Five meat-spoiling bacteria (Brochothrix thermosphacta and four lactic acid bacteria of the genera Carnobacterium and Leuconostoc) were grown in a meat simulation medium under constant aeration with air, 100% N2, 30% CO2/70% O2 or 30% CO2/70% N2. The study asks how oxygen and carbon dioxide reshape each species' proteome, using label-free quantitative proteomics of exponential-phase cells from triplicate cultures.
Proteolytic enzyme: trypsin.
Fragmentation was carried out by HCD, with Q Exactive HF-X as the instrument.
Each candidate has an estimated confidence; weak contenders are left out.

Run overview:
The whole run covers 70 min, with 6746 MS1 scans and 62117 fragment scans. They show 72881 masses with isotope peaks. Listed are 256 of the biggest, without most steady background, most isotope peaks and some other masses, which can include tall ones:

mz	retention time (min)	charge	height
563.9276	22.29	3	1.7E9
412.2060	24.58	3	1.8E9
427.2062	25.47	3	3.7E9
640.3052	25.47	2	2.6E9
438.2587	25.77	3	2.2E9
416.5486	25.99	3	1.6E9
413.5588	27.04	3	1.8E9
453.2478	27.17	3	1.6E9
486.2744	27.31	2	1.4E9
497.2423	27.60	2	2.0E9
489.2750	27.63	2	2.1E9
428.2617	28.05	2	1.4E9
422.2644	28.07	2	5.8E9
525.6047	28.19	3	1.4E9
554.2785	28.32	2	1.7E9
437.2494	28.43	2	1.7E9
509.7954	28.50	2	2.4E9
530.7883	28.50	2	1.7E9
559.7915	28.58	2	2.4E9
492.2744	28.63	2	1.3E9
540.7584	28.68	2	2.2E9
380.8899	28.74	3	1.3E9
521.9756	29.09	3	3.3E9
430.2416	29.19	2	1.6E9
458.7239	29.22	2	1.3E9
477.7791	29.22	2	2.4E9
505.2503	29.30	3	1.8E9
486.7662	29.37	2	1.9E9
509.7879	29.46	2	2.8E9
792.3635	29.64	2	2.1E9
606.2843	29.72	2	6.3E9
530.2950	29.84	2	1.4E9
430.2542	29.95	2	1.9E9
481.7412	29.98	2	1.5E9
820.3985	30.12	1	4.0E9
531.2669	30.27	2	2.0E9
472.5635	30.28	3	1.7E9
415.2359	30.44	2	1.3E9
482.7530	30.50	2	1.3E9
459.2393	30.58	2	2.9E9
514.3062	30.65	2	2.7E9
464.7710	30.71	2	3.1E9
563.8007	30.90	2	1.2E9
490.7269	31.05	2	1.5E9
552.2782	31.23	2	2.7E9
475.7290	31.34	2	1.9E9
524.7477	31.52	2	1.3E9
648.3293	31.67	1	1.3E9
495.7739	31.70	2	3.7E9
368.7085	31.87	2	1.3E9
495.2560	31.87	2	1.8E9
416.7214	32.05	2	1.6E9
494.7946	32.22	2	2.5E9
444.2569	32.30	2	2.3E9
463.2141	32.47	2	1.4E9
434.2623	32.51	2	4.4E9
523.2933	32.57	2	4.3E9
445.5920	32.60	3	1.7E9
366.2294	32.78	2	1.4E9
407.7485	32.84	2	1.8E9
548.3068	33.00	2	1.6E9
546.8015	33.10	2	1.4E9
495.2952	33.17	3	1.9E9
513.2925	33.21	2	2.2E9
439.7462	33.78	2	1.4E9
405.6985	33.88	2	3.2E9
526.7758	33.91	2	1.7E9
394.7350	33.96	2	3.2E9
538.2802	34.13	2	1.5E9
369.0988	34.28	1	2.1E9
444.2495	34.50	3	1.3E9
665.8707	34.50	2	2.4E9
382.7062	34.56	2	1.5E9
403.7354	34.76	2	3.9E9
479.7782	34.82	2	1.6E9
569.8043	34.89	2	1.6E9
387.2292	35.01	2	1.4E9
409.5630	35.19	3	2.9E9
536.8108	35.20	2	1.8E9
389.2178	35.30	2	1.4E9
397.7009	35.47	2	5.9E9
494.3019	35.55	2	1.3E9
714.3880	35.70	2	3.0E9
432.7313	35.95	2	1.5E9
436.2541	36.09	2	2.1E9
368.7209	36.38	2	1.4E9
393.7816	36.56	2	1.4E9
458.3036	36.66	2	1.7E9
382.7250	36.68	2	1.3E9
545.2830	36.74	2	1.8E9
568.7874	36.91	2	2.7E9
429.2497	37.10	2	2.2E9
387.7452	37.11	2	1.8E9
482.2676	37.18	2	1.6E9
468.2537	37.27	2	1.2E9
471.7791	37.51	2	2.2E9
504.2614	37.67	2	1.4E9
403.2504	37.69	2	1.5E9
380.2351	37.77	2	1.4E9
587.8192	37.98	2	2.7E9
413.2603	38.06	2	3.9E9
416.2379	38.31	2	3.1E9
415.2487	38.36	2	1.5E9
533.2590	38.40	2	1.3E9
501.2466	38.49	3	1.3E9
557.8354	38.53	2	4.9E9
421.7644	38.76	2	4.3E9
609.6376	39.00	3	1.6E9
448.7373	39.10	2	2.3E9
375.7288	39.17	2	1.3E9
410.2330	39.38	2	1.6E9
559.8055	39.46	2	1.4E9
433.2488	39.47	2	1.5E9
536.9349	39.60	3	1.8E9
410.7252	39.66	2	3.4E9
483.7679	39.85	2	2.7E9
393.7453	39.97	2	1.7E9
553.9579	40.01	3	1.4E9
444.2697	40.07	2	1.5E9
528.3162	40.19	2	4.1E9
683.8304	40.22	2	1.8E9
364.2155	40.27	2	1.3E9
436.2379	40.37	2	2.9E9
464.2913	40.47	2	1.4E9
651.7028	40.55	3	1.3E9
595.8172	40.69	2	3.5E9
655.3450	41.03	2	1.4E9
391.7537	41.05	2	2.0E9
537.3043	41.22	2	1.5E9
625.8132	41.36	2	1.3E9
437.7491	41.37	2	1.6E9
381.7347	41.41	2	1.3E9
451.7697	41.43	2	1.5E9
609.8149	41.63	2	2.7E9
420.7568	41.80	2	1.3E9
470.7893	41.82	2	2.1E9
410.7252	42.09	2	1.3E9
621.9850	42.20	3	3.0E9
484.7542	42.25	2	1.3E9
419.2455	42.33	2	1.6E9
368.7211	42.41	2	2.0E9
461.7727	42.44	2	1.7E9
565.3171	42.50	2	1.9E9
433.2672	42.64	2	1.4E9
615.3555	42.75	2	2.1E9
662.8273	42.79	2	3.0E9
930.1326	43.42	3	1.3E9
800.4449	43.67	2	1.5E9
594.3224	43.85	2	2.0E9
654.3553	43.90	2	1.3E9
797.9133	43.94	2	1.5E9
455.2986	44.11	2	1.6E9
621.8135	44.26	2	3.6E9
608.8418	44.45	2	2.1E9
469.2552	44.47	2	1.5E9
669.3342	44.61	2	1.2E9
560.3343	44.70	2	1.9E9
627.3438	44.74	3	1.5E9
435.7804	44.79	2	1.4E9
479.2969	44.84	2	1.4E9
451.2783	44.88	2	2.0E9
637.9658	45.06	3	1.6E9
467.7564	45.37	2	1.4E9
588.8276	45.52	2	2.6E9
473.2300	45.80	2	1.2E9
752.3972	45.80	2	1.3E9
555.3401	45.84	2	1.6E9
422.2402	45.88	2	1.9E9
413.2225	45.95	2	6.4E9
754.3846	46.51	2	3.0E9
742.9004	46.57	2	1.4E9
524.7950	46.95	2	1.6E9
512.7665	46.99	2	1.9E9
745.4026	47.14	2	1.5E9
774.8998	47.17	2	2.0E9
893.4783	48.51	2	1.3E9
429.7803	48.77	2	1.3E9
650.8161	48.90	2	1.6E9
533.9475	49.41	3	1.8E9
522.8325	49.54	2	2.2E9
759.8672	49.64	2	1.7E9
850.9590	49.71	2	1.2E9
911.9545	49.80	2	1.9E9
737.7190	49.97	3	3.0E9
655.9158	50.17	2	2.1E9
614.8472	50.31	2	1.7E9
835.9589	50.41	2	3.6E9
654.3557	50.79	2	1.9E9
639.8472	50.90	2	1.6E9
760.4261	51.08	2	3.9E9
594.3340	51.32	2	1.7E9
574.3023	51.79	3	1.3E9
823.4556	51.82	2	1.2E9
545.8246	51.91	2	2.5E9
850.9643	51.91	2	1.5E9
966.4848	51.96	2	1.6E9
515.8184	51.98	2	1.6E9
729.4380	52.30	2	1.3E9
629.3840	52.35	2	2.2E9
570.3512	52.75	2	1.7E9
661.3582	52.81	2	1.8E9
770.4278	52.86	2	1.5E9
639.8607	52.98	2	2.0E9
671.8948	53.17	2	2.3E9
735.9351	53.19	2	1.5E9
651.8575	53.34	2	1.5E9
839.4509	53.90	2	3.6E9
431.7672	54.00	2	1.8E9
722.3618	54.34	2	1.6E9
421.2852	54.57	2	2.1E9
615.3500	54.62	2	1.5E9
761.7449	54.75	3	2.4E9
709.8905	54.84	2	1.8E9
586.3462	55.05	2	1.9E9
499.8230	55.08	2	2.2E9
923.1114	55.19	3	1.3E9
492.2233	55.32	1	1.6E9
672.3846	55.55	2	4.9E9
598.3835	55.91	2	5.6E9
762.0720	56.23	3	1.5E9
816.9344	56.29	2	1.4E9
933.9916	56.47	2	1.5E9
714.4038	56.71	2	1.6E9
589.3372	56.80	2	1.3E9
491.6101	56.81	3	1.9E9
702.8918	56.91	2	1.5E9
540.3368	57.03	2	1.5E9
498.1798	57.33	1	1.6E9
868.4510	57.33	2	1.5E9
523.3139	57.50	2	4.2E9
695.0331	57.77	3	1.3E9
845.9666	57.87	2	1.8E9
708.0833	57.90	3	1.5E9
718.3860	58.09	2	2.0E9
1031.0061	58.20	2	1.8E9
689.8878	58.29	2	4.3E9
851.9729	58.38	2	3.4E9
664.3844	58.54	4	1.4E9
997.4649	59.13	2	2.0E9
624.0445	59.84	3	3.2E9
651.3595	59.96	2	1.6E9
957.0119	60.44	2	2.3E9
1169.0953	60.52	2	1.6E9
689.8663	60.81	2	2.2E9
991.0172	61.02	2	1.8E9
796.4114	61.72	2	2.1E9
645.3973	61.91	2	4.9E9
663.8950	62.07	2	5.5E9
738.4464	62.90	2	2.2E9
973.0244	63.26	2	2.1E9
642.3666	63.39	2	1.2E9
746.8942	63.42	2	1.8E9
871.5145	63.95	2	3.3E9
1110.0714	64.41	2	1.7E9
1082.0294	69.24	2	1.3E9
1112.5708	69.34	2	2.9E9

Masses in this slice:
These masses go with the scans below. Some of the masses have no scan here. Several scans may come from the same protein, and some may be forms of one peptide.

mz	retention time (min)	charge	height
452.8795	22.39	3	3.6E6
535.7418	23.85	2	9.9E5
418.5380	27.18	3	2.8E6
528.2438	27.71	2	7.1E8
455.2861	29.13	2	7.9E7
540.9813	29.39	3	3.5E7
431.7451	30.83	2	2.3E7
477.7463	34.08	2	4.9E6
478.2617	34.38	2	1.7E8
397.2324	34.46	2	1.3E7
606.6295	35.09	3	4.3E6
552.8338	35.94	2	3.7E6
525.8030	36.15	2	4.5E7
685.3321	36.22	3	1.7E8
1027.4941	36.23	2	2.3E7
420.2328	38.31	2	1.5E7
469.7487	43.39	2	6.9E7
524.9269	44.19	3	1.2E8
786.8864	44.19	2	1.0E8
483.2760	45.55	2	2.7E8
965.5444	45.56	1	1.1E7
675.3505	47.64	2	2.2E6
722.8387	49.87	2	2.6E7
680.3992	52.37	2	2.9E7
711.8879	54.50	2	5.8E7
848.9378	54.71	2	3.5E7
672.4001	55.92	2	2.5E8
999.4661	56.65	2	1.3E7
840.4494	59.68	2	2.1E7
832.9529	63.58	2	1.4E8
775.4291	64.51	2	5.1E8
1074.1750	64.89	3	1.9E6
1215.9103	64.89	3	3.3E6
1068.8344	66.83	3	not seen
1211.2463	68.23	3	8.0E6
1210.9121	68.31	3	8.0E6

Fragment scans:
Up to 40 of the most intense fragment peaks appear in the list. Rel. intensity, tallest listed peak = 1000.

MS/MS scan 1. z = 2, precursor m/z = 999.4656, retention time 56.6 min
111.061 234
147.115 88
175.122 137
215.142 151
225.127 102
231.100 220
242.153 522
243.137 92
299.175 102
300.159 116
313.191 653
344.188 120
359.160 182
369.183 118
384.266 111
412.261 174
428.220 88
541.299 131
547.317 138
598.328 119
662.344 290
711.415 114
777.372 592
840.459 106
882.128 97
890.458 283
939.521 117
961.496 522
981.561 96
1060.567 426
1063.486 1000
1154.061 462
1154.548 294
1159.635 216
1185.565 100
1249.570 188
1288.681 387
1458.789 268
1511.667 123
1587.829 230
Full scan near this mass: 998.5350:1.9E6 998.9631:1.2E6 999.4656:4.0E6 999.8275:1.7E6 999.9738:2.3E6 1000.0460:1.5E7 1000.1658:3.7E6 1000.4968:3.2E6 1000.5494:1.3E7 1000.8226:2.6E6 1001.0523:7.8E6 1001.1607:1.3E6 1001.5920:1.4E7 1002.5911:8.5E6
Fragment ions: 1063.486 is y9 | 1249.570 is y10 | 359.160 is SGVD internal | 215.142 is a2 | 175.122 is y1 | 1511.667 is y12 | 369.183 is b4-H2O | 225.127 is b2-H2O | 1185.565 is y10-CH4SO | 243.137 is b2
Sequence: EISGVDFWPVM(+15.99)TDEEAR at M+1
Confidence in the match: 90%
Alternatives: nothing close

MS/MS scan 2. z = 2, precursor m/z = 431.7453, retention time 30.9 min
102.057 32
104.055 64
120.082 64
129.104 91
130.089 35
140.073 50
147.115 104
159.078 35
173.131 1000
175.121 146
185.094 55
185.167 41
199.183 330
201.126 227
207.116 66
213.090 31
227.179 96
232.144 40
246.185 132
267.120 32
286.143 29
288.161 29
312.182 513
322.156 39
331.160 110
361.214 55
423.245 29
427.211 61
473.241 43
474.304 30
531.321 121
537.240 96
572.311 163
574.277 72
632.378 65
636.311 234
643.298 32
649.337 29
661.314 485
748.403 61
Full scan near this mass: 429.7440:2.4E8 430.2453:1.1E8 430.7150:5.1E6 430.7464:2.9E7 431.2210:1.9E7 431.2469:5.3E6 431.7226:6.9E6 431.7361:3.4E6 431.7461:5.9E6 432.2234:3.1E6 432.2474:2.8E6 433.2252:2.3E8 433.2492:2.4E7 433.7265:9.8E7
Fragment ions: 199.183 is a2 | 636.311 is y6 | 147.115 is y1 | 537.240 is y5 | 227.179 is b2 | 104.055 is imm(M) | 130.089 is y1-NH3
Sequence: LIVGGM(+15.99)EK
Confidence in the match: 90%
Alternatives: nothing close

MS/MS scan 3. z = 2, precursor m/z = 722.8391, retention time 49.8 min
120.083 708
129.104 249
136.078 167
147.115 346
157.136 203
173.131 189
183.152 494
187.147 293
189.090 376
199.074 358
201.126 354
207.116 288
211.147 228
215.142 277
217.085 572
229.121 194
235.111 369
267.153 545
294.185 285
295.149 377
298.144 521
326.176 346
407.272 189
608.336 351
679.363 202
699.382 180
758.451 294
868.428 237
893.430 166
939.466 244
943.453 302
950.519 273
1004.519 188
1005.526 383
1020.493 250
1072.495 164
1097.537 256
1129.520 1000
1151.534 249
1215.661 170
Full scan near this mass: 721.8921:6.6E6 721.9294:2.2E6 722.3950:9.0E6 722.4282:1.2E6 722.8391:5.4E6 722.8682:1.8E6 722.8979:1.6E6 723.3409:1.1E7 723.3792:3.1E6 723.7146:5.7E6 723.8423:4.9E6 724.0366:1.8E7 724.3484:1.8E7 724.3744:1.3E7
Fragment ions: 1129.520 is y9 | 120.083 is imm(F) | 217.085 is b2 | 298.144 is b3-H2O | 189.090 is a2 | 199.074 is b2-H2O | 201.126 is TV internal | 147.115 is y1 | 943.453 is y7 | 294.185 is y2 | 129.104 is y1-H2O | 173.131 is TV-CO internal | 407.272 is y3 | 699.382 is y5 | 136.078 is imm(Y) | 1072.495 is y8
Sequence: DTVGEEDYEIFK
Confidence in the match: 99%
Alternatives: nothing close

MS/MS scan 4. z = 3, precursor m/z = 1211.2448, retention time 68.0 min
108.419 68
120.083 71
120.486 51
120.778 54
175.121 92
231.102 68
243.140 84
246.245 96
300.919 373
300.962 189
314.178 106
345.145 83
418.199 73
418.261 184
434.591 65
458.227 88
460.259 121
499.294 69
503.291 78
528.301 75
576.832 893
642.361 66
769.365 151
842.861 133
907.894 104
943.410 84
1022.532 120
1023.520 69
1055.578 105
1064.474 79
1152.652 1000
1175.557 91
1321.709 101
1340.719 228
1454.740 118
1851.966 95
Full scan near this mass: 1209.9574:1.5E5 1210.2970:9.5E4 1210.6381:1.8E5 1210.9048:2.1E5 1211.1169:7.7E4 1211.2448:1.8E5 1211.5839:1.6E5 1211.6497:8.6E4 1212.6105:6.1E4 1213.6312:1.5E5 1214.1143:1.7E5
Fragment ions: 1152.652 is y12 | 576.832 is y12²⁺ | 1340.719 is y14 | 842.861 is b15²⁺ | 460.259 is y4 | 314.178 is LEA internal | 175.121 is y1 | 528.301 is y11²⁺ | 120.083 is imm(F) | 642.361 is y13²⁺
Sequence: AEGNDEAHQLDEDFLEALEYGMPPTGGLGIGIDR at M+2
Confidence in the match: 30%
Alternatives: AEGN(+0.98)DEAHQLDEDFLEALEYGMPPTGGLGIGIDR at M+1 (confidence 20%); AEGNDEAHQ(+0.98)LDEDFLEALEYGMPPTGGLGIGIDR at M+1 (confidence 5%); another sequence or form (confidence 45%)
Either deamidation, or the instrument picked a heavier isotope.

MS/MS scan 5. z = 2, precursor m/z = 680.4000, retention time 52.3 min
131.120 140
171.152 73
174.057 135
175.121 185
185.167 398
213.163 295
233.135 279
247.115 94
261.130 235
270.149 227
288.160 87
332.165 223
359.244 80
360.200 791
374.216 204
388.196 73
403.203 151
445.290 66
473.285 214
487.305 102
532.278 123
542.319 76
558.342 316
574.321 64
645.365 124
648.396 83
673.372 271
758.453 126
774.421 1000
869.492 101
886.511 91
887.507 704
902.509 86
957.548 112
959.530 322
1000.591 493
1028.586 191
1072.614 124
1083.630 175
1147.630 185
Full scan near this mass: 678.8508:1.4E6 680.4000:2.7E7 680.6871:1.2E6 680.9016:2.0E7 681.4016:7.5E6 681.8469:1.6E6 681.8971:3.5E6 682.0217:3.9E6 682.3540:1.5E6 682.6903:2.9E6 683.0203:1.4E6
Fragment ions: 774.421 is y7 | 360.200 is b3 | 887.507 is y8 | 1000.591 is y9 | 185.167 is a2 | 558.342 is y5 | 213.163 is b2 | 233.135 is M(+15.99)L-CO internal | 673.372 is y6 | 261.130 is M(+15.99)L internal | 473.285 is b4 | 374.216 is M(+15.99)LL internal | 1147.630 is y10 | 175.121 is y1 | 1083.630 is y10-CH4SO | 487.305 is y4 | 869.492 is y8-H2O | 247.115 is VM(+15.99) internal | 648.396 is p-CH4SO²⁺ | 359.244 is y3 | 542.319 is y10-CH4SO²⁺ | 445.290 is a4 | 574.321 is y10²⁺
Sequence: LVM(+15.99)LLTDAQAIR
Confidence in the match: 99%
Alternatives: nothing close

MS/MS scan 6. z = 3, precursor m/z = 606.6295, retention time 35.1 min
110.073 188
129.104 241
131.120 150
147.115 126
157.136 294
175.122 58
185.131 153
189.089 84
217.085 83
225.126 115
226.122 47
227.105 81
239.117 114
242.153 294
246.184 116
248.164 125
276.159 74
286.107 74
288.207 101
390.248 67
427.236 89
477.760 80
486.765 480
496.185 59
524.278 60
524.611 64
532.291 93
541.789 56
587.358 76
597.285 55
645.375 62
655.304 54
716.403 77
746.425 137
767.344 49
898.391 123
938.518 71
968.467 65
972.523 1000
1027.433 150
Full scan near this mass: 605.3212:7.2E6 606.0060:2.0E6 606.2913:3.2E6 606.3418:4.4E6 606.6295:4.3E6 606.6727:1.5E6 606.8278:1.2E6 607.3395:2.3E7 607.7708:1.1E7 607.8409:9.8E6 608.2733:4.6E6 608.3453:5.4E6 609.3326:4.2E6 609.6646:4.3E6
Fragment ions: 110.073 is imm(H) | 147.115 is y1 | 248.164 is y2 | 239.117 is b2 | 655.304 is b6
Sequence: THLSSELHEAYDADTK at M+1
Confidence in the match: 50%
Alternatives: another sequence or form (confidence 50%)

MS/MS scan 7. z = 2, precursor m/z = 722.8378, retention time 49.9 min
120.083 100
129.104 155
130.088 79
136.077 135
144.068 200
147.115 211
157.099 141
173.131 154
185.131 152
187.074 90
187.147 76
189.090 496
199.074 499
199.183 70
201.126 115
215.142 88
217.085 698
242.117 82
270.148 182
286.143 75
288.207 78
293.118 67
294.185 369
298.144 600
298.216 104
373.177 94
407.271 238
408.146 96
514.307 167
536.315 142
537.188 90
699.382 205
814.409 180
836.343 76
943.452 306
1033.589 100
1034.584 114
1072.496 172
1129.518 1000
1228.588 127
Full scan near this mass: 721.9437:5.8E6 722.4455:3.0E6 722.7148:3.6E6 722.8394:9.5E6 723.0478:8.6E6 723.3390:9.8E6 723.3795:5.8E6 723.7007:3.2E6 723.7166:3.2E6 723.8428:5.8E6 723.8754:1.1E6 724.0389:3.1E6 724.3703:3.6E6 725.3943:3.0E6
The same precursor as scan 3 and at about the same time. Recurring here: scan 3's b2, y1, y2, y3, y5, y7, y8 and y9.
Fragment ions: 1129.518 is y9 | 217.085 is b2 | 298.144 is b3-H2O | 199.074 is b2-H2O | 189.090 is a2 | 294.185 is y2 | 943.452 is y7 | 407.271 is y3 | 147.115 is y1 | 699.382 is y5 | 814.409 is y6 | 1072.496 is y8 | 129.104 is y1-H2O | 173.131 is TV-CO internal | 536.315 is y4 | 157.099 is VG internal | 136.077 is imm(Y) | 1228.588 is y10 | 201.126 is TV internal | 120.083 is imm(F) | 408.146 is EDY internal | 373.177 is b4 | 187.074 is GE internal | 537.188 is EEDY internal | 130.088 is y1-NH3 | 286.143 is VGE internal | 293.118 is YE internal
Sequence: DTVGEEDYEIFK
Confidence in the match: 99%
Alternatives: nothing close

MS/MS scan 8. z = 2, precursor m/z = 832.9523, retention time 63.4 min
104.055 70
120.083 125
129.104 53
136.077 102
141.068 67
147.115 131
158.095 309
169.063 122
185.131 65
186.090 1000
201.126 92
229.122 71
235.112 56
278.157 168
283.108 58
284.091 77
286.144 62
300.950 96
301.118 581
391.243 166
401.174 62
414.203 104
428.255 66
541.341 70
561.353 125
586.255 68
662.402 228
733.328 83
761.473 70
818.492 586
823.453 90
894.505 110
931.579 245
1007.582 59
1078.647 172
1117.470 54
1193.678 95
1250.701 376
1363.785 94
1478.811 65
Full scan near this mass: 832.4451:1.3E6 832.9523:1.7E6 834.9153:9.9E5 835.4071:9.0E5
Fragment ions: 186.090 is b2 | 818.492 is y8 | 301.118 is b3 | 1250.701 is y12 | 158.095 is a2 | 931.579 is y9 | 662.402 is y6 | 1078.647 is y10 | 278.157 is y2 | 391.243 is y3 | 147.115 is y1 | 120.083 is imm(F) | 561.353 is y5 | 169.063 is b2-NH3 | 414.203 is b4 | 1193.678 is y11 | 1363.785 is y13 | 201.126 is VT internal | 823.453 is p-H2O²⁺ | 733.328 is b7 | 284.091 is b3-NH3 | 229.122 is DL internal | 104.055 is imm(M) | 761.473 is y7 | 586.255 is b6 | 1478.811 is y14 | 286.144 is DLG internal | 401.174 is DLGD internal | 283.108 is b3-H2O | 129.104 is y1-H2O
Sequence: NADLGDFIGVTGIIMK at M+1
Confidence in the match: 99%
Alternatives: nothing close

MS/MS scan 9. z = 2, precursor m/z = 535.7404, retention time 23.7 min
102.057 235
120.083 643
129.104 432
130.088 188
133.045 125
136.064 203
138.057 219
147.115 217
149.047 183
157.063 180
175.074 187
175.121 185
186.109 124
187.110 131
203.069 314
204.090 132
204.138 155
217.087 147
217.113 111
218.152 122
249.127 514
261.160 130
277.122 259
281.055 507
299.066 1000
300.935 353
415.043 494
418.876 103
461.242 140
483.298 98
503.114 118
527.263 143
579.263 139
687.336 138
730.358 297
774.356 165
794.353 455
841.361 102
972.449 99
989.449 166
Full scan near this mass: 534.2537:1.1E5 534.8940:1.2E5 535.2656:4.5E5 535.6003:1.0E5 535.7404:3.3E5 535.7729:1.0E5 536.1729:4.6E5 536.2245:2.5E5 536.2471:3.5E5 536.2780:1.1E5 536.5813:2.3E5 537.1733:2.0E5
Fragment ions: 120.083 is imm(F) | 249.127 is a2 | 794.353 is y6 | 277.122 is b2 | 175.121 is y1 | 579.263 is y4
Sequence: FESQM(+15.99)QER
Confidence in the match: 90%
Alternatives: nothing close

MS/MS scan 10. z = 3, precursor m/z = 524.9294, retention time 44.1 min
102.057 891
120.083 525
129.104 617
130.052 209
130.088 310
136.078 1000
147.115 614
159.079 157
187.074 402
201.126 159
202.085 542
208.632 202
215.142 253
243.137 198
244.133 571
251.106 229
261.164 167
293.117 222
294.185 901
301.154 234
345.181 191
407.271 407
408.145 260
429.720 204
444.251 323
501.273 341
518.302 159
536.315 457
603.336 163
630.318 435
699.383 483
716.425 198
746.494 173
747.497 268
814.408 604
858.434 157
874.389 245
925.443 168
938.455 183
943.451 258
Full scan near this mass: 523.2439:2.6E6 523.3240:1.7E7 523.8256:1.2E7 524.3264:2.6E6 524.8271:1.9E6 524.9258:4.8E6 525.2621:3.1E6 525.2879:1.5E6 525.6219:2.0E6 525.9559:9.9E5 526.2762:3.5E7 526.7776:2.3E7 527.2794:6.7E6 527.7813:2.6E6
Compared with scan 3, this peptide measures about 128.10 Da heavier. The peaks in common include that scan's y1, y2, y3, y5 and y7. Moved by the same mass: that scan's b2 to 345.181 (b3 here).
Fragment ions: 136.078 is imm(Y) | 294.185 is y2 | 102.057 is imm(E) | 129.104 is y1-H2O | 147.115 is y1 | 814.408 is y6 | 244.133 is b2 | 120.083 is imm(F) | 699.383 is y5 | 536.315 is y4 | 630.318 is b6 | 407.271 is y3 | 187.074 is GE internal | 501.273 is b5 | 444.251 is b4 | 130.088 is y1-NH3 | 408.145 is EDY internal | 943.451 is y7 | 215.142 is EI-CO internal | 874.389 is b8 | 293.117 is YE internal | 243.137 is EI internal | 345.181 is b3 | 925.443 is y7-H2O | 261.164 is IF internal | 518.302 is y4-H2O | 201.126 is TV internal | 159.079 is GE-CO internal
Sequence: KDTVGEEDYEIFK
Confidence in the match: 90%
Alternatives: nothing close

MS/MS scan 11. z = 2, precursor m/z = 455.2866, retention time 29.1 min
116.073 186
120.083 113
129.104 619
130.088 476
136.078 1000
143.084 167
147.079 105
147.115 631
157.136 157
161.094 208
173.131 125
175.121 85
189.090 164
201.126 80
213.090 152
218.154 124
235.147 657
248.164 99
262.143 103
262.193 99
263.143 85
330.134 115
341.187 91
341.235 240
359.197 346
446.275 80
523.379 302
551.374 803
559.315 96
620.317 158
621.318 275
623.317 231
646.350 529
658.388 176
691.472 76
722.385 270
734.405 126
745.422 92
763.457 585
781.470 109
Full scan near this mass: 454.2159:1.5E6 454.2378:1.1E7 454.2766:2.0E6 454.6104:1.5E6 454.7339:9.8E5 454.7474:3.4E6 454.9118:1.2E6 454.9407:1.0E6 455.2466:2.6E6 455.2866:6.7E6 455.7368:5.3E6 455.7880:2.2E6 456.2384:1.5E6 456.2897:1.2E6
Fragment ions: 551.374 is b5 | 147.115 is y1 | 129.104 is y1-H2O | 763.457 is b7 | 130.088 is y1-NH3 | 359.197 is y3 | 523.379 is a5 | 341.235 is b3 | 157.136 is a2 | 262.143 is y2 | 341.187 is y3-H2O
Sequence: ALRPLPDK
Confidence in the match: 99%
Alternatives: nothing close

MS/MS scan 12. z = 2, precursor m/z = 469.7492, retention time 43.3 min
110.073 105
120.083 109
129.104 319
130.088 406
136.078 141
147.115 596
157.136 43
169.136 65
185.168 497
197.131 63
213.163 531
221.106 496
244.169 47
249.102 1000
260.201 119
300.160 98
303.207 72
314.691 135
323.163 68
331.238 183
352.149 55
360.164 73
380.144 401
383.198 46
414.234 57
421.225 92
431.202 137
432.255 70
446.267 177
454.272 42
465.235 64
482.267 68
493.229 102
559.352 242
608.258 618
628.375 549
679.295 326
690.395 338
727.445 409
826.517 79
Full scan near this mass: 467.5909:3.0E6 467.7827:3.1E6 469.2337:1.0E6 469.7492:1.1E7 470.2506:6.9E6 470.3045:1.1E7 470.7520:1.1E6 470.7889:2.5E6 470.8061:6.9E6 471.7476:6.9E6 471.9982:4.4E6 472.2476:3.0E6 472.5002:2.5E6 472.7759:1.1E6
Fragment ions: 249.102 is b2 | 608.258 is b5 | 147.115 is y1 | 221.106 is a2 | 130.088 is y1-NH3 | 380.144 is b3 | 690.395 is y6 | 679.295 is b6 | 129.104 is y1-H2O | 559.352 is y5 | 331.238 is y3 | 446.267 is y4 | 431.202 is MLDA internal | 260.201 is y2 | 110.073 is imm(H) | 493.229 is b4 | 300.160 is LDA internal | 360.164 is MLD internal | 465.235 is a4 | 414.234 is y7²⁺ | 352.149 is a3
Sequence: (-17.03)-QHMLDAIK
Confidence in the match: 99%
Alternatives: nothing close
Further peaks fit a co-eluting peptide: IVVPVEGVK, charge 2, m/z 470.31; its peaks: 213.163 is b2 | 303.207 is y3 | 432.255 is y4 | 628.375 is y6 | 727.445 is y7 | 826.517 is y8

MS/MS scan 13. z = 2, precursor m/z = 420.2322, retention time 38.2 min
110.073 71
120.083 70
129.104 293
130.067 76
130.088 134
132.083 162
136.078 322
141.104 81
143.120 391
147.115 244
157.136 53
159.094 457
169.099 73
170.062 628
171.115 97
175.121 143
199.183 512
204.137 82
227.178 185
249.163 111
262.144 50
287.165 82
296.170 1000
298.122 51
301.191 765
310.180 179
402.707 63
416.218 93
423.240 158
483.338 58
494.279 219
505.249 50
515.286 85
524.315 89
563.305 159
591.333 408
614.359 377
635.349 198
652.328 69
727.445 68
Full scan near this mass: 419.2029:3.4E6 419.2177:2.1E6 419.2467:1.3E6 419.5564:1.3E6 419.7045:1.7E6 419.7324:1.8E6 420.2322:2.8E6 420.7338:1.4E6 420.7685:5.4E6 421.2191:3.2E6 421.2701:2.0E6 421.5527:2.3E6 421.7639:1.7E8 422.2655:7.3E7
Fragment ions: 136.078 is imm(Y) | 563.305 is y5 | 175.121 is y1 | 249.163 is a2
Sequence: YLSAMVR
Confidence in the match: 25%
Alternatives: another sequence or form (confidence 75%)

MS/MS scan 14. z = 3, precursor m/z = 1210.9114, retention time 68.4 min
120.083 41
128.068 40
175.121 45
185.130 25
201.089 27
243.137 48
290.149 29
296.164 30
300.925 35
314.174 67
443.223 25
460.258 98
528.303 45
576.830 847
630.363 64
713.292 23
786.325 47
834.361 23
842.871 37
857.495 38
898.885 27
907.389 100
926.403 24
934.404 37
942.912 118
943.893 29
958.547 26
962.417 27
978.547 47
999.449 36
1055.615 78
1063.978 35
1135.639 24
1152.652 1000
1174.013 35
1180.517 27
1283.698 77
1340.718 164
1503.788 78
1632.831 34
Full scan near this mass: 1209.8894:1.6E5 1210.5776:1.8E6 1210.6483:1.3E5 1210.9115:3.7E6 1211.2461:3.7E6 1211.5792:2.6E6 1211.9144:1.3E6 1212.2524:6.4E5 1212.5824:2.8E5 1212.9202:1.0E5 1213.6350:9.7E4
Fragment ions: 1152.652 is y12 | 576.830 is y12²⁺ | 1340.718 is y14 | 942.912 is b17²⁺ | 907.389 is b16²⁺ | 460.258 is y4 | 1503.788 is y15 | 1283.698 is y13 | 314.174 is LEA internal | 630.363 is y6 | 243.137 is LE internal | 786.325 is b14²⁺ | 528.303 is y11²⁺ | 175.121 is y1 | 120.083 is imm(F) | 857.495 is y9 | 842.871 is b15²⁺ | 934.404 is b17-NH3²⁺ | 999.449 is b18²⁺ | 1063.978 is b19²⁺ | 1174.013 is b21²⁺ | 1632.831 is y16 | 296.164 is PPT internal | 290.149 is y2 | 201.089 is b2 | 898.885 is b16-NH3²⁺ | 1180.517 is b11 | 958.547 is y10 | 185.130 is AL internal | 443.223 is EALE internal | 1135.639 is y12-NH3 | 834.361 is b15-NH3²⁺
Sequence: AEGNDEAHQLDEDFLEALEYGMPPTGGLGIGIDR at M+1
Confidence in the match: 99%
Alternatives: nothing close

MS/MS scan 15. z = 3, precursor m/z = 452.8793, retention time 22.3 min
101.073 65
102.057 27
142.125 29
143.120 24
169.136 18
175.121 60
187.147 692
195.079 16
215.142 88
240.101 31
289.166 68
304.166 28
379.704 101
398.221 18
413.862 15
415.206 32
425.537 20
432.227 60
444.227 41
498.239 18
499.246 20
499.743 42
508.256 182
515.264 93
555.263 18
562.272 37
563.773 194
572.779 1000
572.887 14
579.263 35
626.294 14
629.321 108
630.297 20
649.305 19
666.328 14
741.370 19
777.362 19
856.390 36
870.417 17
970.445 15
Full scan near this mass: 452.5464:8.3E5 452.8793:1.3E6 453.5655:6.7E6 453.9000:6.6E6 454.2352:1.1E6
Fragment ions: 515.264 is y4-CH4SO | 101.073 is imm(Q) | 432.227 is y3 | 175.121 is y1 | 562.272 is b4 | 579.263 is y4 | 304.166 is y2 | 102.057 is a1 | 649.305 is b5 | 777.362 is b6
Sequence: ERFESQM(+15.99)QER at M+1
Confidence in the match: 90%
Alternatives: nothing close

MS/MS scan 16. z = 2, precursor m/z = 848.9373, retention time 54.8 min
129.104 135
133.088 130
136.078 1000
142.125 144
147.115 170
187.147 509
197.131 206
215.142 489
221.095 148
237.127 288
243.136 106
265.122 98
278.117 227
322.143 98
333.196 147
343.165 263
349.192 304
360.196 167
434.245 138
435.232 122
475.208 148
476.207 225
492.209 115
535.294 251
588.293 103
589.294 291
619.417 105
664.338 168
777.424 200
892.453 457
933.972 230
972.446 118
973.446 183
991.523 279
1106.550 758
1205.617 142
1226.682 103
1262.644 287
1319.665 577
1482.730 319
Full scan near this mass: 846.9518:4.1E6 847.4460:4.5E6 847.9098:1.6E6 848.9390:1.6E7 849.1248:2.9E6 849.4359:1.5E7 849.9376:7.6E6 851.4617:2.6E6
Fragment ions: 136.078 is imm(Y) | 1106.550 is y9 | 1319.665 is y12 | 187.147 is a2 | 215.142 is b2 | 892.453 is y7 | 1482.730 is y13 | 237.127 is TY-CO internal | 1262.644 is y11 | 991.523 is y8 | 535.294 is y4 | 278.117 is YGG internal | 197.131 is b2-H2O | 777.424 is y6 | 147.115 is y1 | 664.338 is y5 | 360.196 is b3-H2O | 221.095 is YG internal | 333.196 is y2 | 1205.617 is y10 | 434.245 is y3 | 129.104 is y1-H2O | 435.232 is b4 | 243.136 is LE internal | 265.122 is TY internal | 322.143 is TYG internal
Sequence: ITYGGVDVDLETTWK
Confidence in the match: 99%
Alternatives: nothing close

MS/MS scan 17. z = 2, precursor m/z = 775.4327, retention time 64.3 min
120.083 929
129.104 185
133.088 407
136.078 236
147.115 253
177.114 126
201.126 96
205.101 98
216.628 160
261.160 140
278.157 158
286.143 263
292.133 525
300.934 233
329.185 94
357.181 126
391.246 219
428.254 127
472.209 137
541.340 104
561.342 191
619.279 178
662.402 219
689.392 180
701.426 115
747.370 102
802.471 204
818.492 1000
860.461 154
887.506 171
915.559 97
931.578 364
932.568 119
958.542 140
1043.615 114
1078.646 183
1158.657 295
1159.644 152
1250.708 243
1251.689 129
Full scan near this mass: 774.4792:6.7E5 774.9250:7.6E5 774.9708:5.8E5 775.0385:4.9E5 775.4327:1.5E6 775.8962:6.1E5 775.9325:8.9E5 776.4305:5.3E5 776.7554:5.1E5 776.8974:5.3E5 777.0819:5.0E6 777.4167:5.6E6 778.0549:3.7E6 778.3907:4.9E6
Fragment ions: 818.492 is y8 | 120.083 is imm(F) | 931.578 is y9 | 286.143 is DLG internal | 147.115 is y1 | 1250.708 is y12 | 391.246 is y3 | 662.402 is y6 | 129.104 is y1-H2O | 1078.646 is y10 | 619.279 is b6 | 278.157 is y2 | 472.209 is b5 | 357.181 is b4 | 201.126 is VT internal | 329.185 is a4
Sequence: ADLGDFIGVTGIIMK
Confidence in the match: 99%
Alternatives: nothing close

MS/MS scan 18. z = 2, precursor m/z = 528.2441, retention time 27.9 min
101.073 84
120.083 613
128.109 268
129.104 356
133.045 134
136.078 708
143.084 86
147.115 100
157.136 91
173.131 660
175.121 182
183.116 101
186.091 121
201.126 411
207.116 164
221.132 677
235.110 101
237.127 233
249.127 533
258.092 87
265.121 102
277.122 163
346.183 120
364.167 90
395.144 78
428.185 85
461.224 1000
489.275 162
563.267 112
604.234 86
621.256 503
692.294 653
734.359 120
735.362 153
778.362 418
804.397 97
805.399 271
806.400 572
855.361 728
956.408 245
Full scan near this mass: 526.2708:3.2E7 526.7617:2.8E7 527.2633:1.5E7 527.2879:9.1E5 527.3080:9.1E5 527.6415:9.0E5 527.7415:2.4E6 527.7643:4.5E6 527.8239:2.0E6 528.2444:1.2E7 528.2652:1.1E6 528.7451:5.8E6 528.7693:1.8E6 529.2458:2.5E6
Fragment ions: nothing assigned
Sequence: no reliable match

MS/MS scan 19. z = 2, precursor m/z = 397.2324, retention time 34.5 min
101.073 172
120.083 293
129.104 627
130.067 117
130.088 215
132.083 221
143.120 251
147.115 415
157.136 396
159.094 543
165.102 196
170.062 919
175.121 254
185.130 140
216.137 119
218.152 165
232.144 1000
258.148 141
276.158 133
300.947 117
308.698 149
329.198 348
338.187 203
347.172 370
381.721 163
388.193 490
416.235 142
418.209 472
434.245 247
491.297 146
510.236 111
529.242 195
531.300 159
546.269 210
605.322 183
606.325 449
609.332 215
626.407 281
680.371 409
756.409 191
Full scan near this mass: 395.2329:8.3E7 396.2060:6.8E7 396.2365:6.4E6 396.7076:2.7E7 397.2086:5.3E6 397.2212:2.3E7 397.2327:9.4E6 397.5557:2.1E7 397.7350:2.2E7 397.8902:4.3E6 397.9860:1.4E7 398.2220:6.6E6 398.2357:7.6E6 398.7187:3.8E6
Fragment ions: 129.104 is y1-H2O | 147.115 is y1 | 680.371 is y6 | 157.136 is a2 | 130.088 is y1-NH3 | 609.332 is y5 | 218.152 is y2 | 185.130 is b2
Sequence: LADLYAK
Confidence in the match: 65%
Alternatives: IADLYAK (confidence 30%)
The I/L forms fit the peaks equally well.

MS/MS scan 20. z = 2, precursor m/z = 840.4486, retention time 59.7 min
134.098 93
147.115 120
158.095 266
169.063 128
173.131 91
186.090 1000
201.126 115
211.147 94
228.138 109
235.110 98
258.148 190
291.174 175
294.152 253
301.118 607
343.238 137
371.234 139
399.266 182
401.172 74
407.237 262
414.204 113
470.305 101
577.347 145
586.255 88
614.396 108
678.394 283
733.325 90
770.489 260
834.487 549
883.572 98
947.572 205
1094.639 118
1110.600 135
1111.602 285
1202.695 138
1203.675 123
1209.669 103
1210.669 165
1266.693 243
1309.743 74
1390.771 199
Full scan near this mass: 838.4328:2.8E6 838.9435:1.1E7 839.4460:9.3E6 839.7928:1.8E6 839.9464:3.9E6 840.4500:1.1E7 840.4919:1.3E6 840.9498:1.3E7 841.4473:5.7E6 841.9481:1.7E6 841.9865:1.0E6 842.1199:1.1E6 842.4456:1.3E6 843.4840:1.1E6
Fragment ions: 186.090 is b2 | 301.118 is b3 | 834.487 is y8 | 678.394 is y6 | 158.095 is a2 | 407.237 is y3 | 770.489 is y8-CH4SO | 294.152 is y2 | 1266.693 is y12 | 947.572 is y9 | 258.148 is GVT internal | 577.347 is y5 | 371.234 is IGVT internal | 1202.695 is y12-CH4SO | 343.238 is y3-CH4SO | 169.063 is b2-NH3 | 147.115 is y1 | 1094.639 is y10 | 201.126 is VT internal | 414.204 is b4 | 614.396 is y6-CH4SO | 1209.669 is y11 | 883.572 is y9-CH4SO | 173.131 is VT-CO internal | 733.325 is b7 | 586.255 is b6 | 401.172 is DLGD internal
Sequence: NADLGDFIGVTGIIM(+15.99)K
Confidence in the match: 99%
Alternatives: nothing close

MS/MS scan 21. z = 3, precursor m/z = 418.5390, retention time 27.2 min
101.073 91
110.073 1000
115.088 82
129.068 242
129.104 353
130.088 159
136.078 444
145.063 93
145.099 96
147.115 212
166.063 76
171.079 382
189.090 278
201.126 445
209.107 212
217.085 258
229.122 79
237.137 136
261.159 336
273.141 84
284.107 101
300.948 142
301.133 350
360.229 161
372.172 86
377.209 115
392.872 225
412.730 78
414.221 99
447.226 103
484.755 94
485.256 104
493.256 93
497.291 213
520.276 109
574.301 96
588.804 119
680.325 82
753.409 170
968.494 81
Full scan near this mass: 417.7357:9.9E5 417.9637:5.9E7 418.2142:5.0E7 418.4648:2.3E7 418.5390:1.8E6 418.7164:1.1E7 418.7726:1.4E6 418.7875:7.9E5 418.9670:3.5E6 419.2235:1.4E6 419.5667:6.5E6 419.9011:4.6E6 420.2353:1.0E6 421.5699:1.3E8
Fragment ions: nothing assigned
Sequence: no confident match

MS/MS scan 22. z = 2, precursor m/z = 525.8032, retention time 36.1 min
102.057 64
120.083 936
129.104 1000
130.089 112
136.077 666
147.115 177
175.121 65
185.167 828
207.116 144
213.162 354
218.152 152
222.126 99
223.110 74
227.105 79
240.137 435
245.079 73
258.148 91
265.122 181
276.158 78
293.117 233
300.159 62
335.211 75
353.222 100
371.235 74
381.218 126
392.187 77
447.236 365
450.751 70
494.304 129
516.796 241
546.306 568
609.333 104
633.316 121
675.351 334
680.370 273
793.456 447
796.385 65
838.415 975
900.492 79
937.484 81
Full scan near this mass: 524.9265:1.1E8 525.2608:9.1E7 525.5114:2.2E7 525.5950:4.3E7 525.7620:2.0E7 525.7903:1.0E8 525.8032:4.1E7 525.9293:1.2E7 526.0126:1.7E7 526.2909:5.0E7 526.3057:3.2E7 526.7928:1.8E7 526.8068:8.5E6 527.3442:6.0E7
Fragment ions: 129.104 is y1-H2O | 136.077 is imm(Y) | 793.456 is y7 | 240.137 is b2-H2O | 680.370 is y6 | 516.796 is p-H2O²⁺ | 147.115 is y1 | 218.152 is y2 | 494.304 is y4 | 381.218 is y3 | 130.089 is y1-NH3 | 609.333 is y5 | 353.222 is b3-H2O | 258.148 is b2 | 392.187 is DLY internal | 371.235 is b3 | 102.057 is a1 | 300.159 is LAD internal
Sequence: EKLADLYAK
Confidence in the match: 99%
Alternatives: nothing close
Further peaks fit a co-eluting peptide: LVYEVGTNR, charge 2, m/z 525.79; its peaks: 175.121 is y1 | 213.162 is b2 | 447.236 is y4 | 546.306 is y5 | 675.351 is y6 | 838.415 is y7 | 937.484 is y8

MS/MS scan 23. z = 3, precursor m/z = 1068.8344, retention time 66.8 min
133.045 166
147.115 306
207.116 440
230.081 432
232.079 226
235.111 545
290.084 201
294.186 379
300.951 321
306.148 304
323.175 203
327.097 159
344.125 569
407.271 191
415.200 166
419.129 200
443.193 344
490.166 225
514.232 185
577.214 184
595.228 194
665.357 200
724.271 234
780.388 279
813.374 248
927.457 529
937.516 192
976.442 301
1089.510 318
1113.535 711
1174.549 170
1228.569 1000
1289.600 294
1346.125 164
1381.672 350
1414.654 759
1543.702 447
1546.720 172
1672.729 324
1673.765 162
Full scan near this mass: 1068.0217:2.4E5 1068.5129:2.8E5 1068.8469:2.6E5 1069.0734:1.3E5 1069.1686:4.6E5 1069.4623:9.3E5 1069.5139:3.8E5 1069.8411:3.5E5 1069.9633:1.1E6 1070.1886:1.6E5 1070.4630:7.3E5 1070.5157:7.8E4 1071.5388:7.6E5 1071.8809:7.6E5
Fragment ions: 344.125 is b3 | 230.081 is b2 | 1381.672 is y23²⁺ | 443.193 is b4 | 147.115 is y1 | 1289.600 is y21²⁺ | 514.232 is b5 | 1174.549 is y19²⁺ | 415.200 is a4 | 1346.125 is y22²⁺ | 327.097 is b3-NH3
Sequence: DNNVAITENMQYGHVVN(+0.98)EFFETFVEEK
Confidence in the match: 45%
Alternatives: DNNVAITEN(+0.98)MQYGHVVNEFFETFVEEK (confidence 30%); another sequence or form (confidence 25%)
Too few site-determining ions to place the modification firmly.

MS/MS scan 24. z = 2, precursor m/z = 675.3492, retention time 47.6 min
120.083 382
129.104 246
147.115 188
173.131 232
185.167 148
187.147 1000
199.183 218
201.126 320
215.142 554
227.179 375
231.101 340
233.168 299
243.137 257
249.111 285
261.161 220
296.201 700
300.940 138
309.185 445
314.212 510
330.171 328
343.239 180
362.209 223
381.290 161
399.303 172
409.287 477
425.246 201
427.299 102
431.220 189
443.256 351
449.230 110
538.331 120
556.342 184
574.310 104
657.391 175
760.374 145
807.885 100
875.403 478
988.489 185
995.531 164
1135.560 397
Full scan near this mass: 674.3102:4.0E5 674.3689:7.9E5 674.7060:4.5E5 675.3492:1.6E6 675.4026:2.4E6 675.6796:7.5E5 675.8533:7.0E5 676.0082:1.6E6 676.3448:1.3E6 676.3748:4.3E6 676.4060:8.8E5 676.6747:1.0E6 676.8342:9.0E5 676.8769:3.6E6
Fragment ions: 187.147 is a2 | 215.142 is b2 | 875.403 is y8 | 1135.560 is y10 | 120.083 is imm(F) | 129.104 is y1-H2O | 362.209 is b3 | 147.115 is y1 | 988.489 is y9 | 343.239 is y3 | 760.374 is y7 | 574.310 is y5
Sequence: TIFIDADAC(+57.02)PVK
Confidence in the match: 99%
Alternatives: nothing close

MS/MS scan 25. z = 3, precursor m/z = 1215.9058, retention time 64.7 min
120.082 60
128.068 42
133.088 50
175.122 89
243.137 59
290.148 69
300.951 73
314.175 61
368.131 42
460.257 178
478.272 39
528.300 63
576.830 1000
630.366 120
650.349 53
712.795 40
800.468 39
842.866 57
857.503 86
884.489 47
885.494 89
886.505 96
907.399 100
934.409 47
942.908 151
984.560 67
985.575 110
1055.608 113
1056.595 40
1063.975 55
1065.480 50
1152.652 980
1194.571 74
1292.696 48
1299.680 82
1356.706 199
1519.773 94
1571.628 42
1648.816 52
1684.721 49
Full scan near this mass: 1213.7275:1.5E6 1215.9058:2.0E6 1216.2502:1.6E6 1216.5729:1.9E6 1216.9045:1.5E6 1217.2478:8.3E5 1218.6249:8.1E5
Fragment ions: 576.830 is y12²⁺ | 1152.652 is y12 | 1356.706 is y14 | 460.257 is y4 | 942.908 is b17²⁺ | 630.366 is y6 | 1055.608 is y11 | 907.399 is b16²⁺ | 1519.773 is y15 | 175.122 is y1 | 857.503 is y9 | 1299.680 is y13 | 1194.571 is p-CH4SO³⁺ | 290.148 is y2 | 528.300 is y11²⁺ | 314.175 is LEA internal | 120.082 is imm(F) | 243.137 is LE internal | 842.866 is b15²⁺ | 1063.975 is b19²⁺ | 650.349 is y13²⁺ | 1648.816 is y16 | 1065.480 is b10 | 1684.721 is b15 | 934.409 is b17-NH3²⁺ | 1571.628 is b14 | 368.131 is YGM(+15.99) internal | 712.795 is b13²⁺ | 800.468 is y8
Sequence: AEGNDEAHQLDEDFLEALEYGM(+15.99)PPTGGLGIGIDR
Confidence in the match: 90%
Alternatives: nothing close

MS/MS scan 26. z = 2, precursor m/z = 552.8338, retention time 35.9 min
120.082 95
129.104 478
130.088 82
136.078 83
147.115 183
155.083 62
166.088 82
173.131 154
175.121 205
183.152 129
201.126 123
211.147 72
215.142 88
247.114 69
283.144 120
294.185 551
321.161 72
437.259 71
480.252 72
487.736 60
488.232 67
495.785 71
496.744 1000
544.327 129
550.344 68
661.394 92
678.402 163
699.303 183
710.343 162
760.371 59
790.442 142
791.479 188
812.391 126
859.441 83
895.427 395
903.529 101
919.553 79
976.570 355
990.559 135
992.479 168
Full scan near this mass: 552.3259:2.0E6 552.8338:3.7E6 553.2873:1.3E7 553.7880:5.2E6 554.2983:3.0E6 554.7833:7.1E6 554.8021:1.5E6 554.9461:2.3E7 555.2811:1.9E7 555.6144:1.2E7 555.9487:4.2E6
Fragment ions: 976.570 is y8 | 175.121 is y1 | 791.479 is y6 | 678.402 is y5 | 544.327 is p-NH3²⁺ | 136.078 is imm(Y) | 919.553 is y7 | 437.259 is y3 | 550.344 is y4
Sequence: KGQIQIYVR
Confidence in the match: 90%
Alternatives: nothing close
Further peaks fit a co-eluting peptide: LPGQTEADFK, charge 2, m/z 553.29; its peaks: 147.115 is y1 | 211.147 is b2 | 294.185 is y2 | 480.252 is y4 | 710.343 is y6 | 812.391 is b8 | 895.427 is y8 | 992.479 is y9

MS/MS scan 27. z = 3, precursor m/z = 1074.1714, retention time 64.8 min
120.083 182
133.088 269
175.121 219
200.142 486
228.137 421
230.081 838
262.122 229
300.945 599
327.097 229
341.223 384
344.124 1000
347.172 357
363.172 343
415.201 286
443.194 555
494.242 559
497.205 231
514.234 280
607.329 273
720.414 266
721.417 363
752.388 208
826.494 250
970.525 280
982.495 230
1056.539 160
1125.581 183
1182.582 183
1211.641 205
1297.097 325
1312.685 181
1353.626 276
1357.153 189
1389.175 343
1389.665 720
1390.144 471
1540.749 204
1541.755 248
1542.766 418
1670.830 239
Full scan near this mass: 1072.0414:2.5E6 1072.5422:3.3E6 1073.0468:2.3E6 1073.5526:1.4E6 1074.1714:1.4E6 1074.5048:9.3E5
Fragment ions: 344.124 is b3 | 230.081 is b2 | 1389.665 is y23²⁺+i | 443.194 is b4 | 1389.175 is y23²⁺ | 1297.097 is y21²⁺ | 415.201 is a4 | 514.234 is b5 | 1353.626 is y22²⁺ | 497.205 is b5-NH3 | 327.097 is b3-NH3 | 752.388 is y6 | 1357.153 is y23-CH4SO²⁺ | 120.083 is imm(F)
Sequence: DNNVAITENM(+15.99)QYGHVVNEFFETFVEEK at M+1
Confidence in the match: 55%
Alternatives: another sequence or form (confidence 45%)

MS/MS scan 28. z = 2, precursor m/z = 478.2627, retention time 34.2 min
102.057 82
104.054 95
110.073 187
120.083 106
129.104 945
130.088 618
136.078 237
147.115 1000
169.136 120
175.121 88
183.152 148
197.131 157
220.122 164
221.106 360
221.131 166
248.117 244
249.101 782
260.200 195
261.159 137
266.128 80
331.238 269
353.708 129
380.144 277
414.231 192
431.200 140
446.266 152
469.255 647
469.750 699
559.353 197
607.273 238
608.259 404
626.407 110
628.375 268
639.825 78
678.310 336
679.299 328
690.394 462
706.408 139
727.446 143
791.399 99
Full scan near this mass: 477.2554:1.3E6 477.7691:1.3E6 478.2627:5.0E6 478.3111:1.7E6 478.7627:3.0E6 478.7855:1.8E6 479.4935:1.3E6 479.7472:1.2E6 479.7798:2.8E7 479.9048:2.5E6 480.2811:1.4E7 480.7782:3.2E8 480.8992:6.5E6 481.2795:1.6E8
Relative to scan 12, this peptide measures about 17.03 Da heavier. The peaks in common include scan 12's y1, y2, y3, y4, y5, y6 and y7²⁺. Shifted by that mass: scan 12's b2 to 266.128.
Fragment ions: 147.115 is y1 | 129.104 is y1-H2O | 249.101 is b2-NH3 | 469.750 is p-NH3²⁺ | 469.255 is p-H2O²⁺ | 130.088 is y1-NH3 | 690.394 is y6 | 608.259 is b5-NH3 | 678.310 is b6-H2O | 679.299 is b6-NH3 | 380.144 is b3-NH3 | 331.238 is y3 | 248.117 is b2-H2O | 607.273 is b5-H2O | 559.353 is y5 | 260.200 is y2 | 414.231 is y7²⁺ | 110.073 is imm(H) | 446.266 is y4 | 431.200 is MLDA internal | 791.399 is b7-H2O | 104.054 is imm(M) | 266.128 is b2
Sequence: QHMLDAIK
Confidence in the match: 99%
Alternatives: nothing close

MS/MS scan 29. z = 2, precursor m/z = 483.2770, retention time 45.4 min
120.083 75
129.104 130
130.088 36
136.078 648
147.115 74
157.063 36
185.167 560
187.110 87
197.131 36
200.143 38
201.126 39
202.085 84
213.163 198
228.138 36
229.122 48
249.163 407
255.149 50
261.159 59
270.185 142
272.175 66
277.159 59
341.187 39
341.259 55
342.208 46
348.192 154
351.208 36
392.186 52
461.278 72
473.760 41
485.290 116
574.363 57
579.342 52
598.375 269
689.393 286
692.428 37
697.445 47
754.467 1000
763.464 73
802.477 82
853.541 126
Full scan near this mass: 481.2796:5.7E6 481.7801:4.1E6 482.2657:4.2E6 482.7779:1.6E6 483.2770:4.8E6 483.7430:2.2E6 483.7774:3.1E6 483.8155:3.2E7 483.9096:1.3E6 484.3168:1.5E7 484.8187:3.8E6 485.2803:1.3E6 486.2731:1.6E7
Fragment ions: 136.078 is imm(Y) | 249.163 is a2 | 689.393 is y6 | 348.192 is y3 | 129.104 is y1-H2O | 802.477 is y7 | 147.115 is y1 | 461.278 is y4 | 261.159 is y2 | 277.159 is b2 | 574.363 is y5 | 392.186 is b3 | 342.208 is LDL internal | 130.088 is y1-NH3
Sequence: YLDLISNK
Confidence in the match: 99%
Alternatives: nothing close

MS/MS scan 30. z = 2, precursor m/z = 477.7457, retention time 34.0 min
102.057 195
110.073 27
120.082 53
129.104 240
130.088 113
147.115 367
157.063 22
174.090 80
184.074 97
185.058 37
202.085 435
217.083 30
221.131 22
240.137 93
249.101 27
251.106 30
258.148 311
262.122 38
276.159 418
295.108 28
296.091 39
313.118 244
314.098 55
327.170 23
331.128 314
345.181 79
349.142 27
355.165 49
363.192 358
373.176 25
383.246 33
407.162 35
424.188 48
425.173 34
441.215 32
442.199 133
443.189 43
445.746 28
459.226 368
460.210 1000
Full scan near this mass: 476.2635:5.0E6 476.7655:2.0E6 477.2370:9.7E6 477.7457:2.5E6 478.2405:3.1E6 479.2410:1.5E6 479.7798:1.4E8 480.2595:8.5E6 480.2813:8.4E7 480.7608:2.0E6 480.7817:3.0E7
Fragment ions: 147.115 is y1 | 130.088 is y1-NH3 | 345.181 is y6-NH3²⁺ | 249.101 is b2 | 110.073 is imm(H)
Sequence: (-17.03)-QHM(+15.99)LDAIK
Confidence in the match: 45%
Alternatives: another sequence or form (confidence 55%)

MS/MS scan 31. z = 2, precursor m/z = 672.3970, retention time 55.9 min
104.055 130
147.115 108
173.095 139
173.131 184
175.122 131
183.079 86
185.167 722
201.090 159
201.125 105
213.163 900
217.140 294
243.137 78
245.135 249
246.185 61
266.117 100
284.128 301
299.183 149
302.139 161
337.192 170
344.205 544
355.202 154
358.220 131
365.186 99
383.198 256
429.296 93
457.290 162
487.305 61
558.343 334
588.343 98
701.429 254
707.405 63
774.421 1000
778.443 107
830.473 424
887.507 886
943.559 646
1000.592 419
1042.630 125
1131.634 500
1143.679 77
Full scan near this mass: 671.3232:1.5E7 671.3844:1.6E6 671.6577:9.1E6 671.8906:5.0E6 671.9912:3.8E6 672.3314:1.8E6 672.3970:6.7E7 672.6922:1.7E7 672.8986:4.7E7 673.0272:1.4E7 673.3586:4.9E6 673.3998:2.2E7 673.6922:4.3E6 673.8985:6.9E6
Against scan 5, this peptide measures about 16.01 Da lighter. The peaks in common include that scan's b2, y1, y4, y5, y7, y8 and y9. Moved by the same mass: that scan's b4 to 457.290, y10 to 1131.634.
Fragment ions: 774.421 is y7 | 213.163 is b2 | 887.507 is y8 | 185.167 is a2 | 344.205 is b3 | 1131.634 is y10 | 1000.592 is y9 | 558.343 is y5 | 217.140 is ML-CO internal | 245.135 is ML internal | 337.192 is y6²⁺ | 457.290 is b4 | 358.220 is MLL internal | 175.122 is y1 | 104.055 is imm(M) | 429.296 is a4 | 487.305 is y4
Sequence: LVMLLTDAQAIR
Confidence in the match: 99%
Alternatives: nothing close
Further peaks fit a co-eluting peptide: EATVLELNDLVK, charge 2, m/z 672.38; its peaks: 147.115 is y1 | 201.090 is b2 | 246.185 is y2 | 302.139 is b3 | 588.343 is y5 | 701.429 is y6 | 830.473 is y7 | 943.559 is y8 | 1042.630 is y9 | 1143.679 is y10

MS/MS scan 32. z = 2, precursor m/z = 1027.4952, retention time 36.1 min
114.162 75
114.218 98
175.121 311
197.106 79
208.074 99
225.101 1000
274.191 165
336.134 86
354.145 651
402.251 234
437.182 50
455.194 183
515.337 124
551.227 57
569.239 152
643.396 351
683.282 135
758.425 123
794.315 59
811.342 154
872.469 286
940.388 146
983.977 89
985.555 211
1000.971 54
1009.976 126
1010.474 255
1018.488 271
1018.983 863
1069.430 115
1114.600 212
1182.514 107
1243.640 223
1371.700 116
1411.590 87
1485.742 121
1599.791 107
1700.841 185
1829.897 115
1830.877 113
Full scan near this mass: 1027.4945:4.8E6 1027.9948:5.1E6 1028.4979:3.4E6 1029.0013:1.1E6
Fragment ions: 225.101 is b2 | 1018.983 is p-NH3²⁺ | 354.145 is b3 | 643.396 is y5 | 175.121 is y1 | 872.469 is y7 | 1018.488 is p-H2O²⁺ | 402.251 is y3 | 1243.640 is y10 | 1114.600 is y9 | 985.555 is y8 | 1700.841 is y14 | 455.194 is b4 | 274.191 is y2 | 811.342 is b7 | 569.239 is b5 | 940.388 is b8 | 683.282 is b6 | 515.337 is y4 | 758.425 is y6 | 1485.742 is y12 | 1371.700 is y11 | 1829.897 is y15 | 1069.430 is b9 | 1182.514 is b10 | 1599.791 is y13 | 983.977 is y16²⁺ | 1411.590 is b12 | 336.134 is b3-H2O | 197.106 is a2 | 794.315 is b7-NH3 | 551.227 is b5-H2O | 437.182 is b4-H2O
Sequence: SHETNNQEELNDQLQVR
Confidence in the match: 99%
Alternatives: nothing close

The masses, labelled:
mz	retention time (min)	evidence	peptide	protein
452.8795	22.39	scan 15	ERFESQM(+15.99)QER at M+1	lysS
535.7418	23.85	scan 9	FESQM(+15.99)QER	lysS
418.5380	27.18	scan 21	unknown	-
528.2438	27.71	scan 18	unknown	-
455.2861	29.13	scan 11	ALRPLPDK	lysS
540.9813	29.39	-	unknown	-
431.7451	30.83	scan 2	LIVGGM(+15.99)EK	lysS
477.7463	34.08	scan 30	(-17.03)-QHM(+15.99)LDAIK (only a guess)	lysS, if the peptide is right
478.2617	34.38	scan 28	QHMLDAIK	lysS
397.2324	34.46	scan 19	LADLYAK (I or L uncertain)	lysS
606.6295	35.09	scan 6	THLSSELHEAYDADTK at M+1 (only a guess)	lysS, if the peptide is right
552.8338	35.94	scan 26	KGQIQIYVR	lysS
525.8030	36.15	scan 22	EKLADLYAK	lysS
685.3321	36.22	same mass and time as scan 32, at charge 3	SHETNNQEELNDQLQVR	lysS
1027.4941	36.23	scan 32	SHETNNQEELNDQLQVR	lysS
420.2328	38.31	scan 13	YLSAMVR (only a guess)	UPF0178 protein CKN69_04790 (A0A2R8A3Q7), if the peptide is right
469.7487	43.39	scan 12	(-17.03)-QHMLDAIK	lysS
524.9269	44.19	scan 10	KDTVGEEDYEIFK	lysS
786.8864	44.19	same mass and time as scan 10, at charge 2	KDTVGEEDYEIFK	lysS
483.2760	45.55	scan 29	YLDLISNK	lysS
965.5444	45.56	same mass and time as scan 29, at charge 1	YLDLISNK	lysS
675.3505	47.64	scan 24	TIFIDADAC(+57.02)PVK	UPF0178 protein CKN69_04790 (A0A2R8A3Q7)
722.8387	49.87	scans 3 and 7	DTVGEEDYEIFK	lysS
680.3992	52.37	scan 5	LVM(+15.99)LLTDAQAIR	lysS
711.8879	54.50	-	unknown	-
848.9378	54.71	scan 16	ITYGGVDVDLETTWK	lysS
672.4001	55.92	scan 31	LVMLLTDAQAIR	lysS
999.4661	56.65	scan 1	EISGVDFWPVM(+15.99)TDEEAR at M+1	lysS
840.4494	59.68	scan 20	NADLGDFIGVTGIIM(+15.99)K	lysS
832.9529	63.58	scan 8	NADLGDFIGVTGIIMK at M+1	lysS
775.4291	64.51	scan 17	ADLGDFIGVTGIIMK	lysS
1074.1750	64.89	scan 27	DNNVAITENM(+15.99)QYGHVVNEFFETFVEEK at M+1 (uncertain)	lysS, if the peptide is right
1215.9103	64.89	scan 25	AEGNDEAHQLDEDFLEALEYGM(+15.99)PPTGGLGIGIDR	lysS
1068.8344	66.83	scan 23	DNNVAITENMQYGHVVN(+0.98)EFFETFVEEK (only a guess)	lysS, if the peptide is right
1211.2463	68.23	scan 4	AEGNDEAHQLDEDFLEALEYGMPPTGGLGIGIDR at M+2 (only a guess)	lysS, if the peptide is right
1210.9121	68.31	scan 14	AEGNDEAHQLDEDFLEALEYGMPPTGGLGIGIDR at M+1	lysS

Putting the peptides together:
- Scans 1, 2, 3, 5, 7, 8, 9, 10, 11, 12, 14, 15, 16, 17, 19, 20, 22, 25, 26, 28, 29, 31 and 32: 18 peptides of Lysine--tRNA ligase (lysS, A0A5F0MW90). These scans cover residues 2-18, 20-28, 89-126, 145-152, 167-174, 243-250, 307-321, 323-347 and 433-488 of its 499 residues. Scans 4, 6, 23, 27 and 30 may belong here too.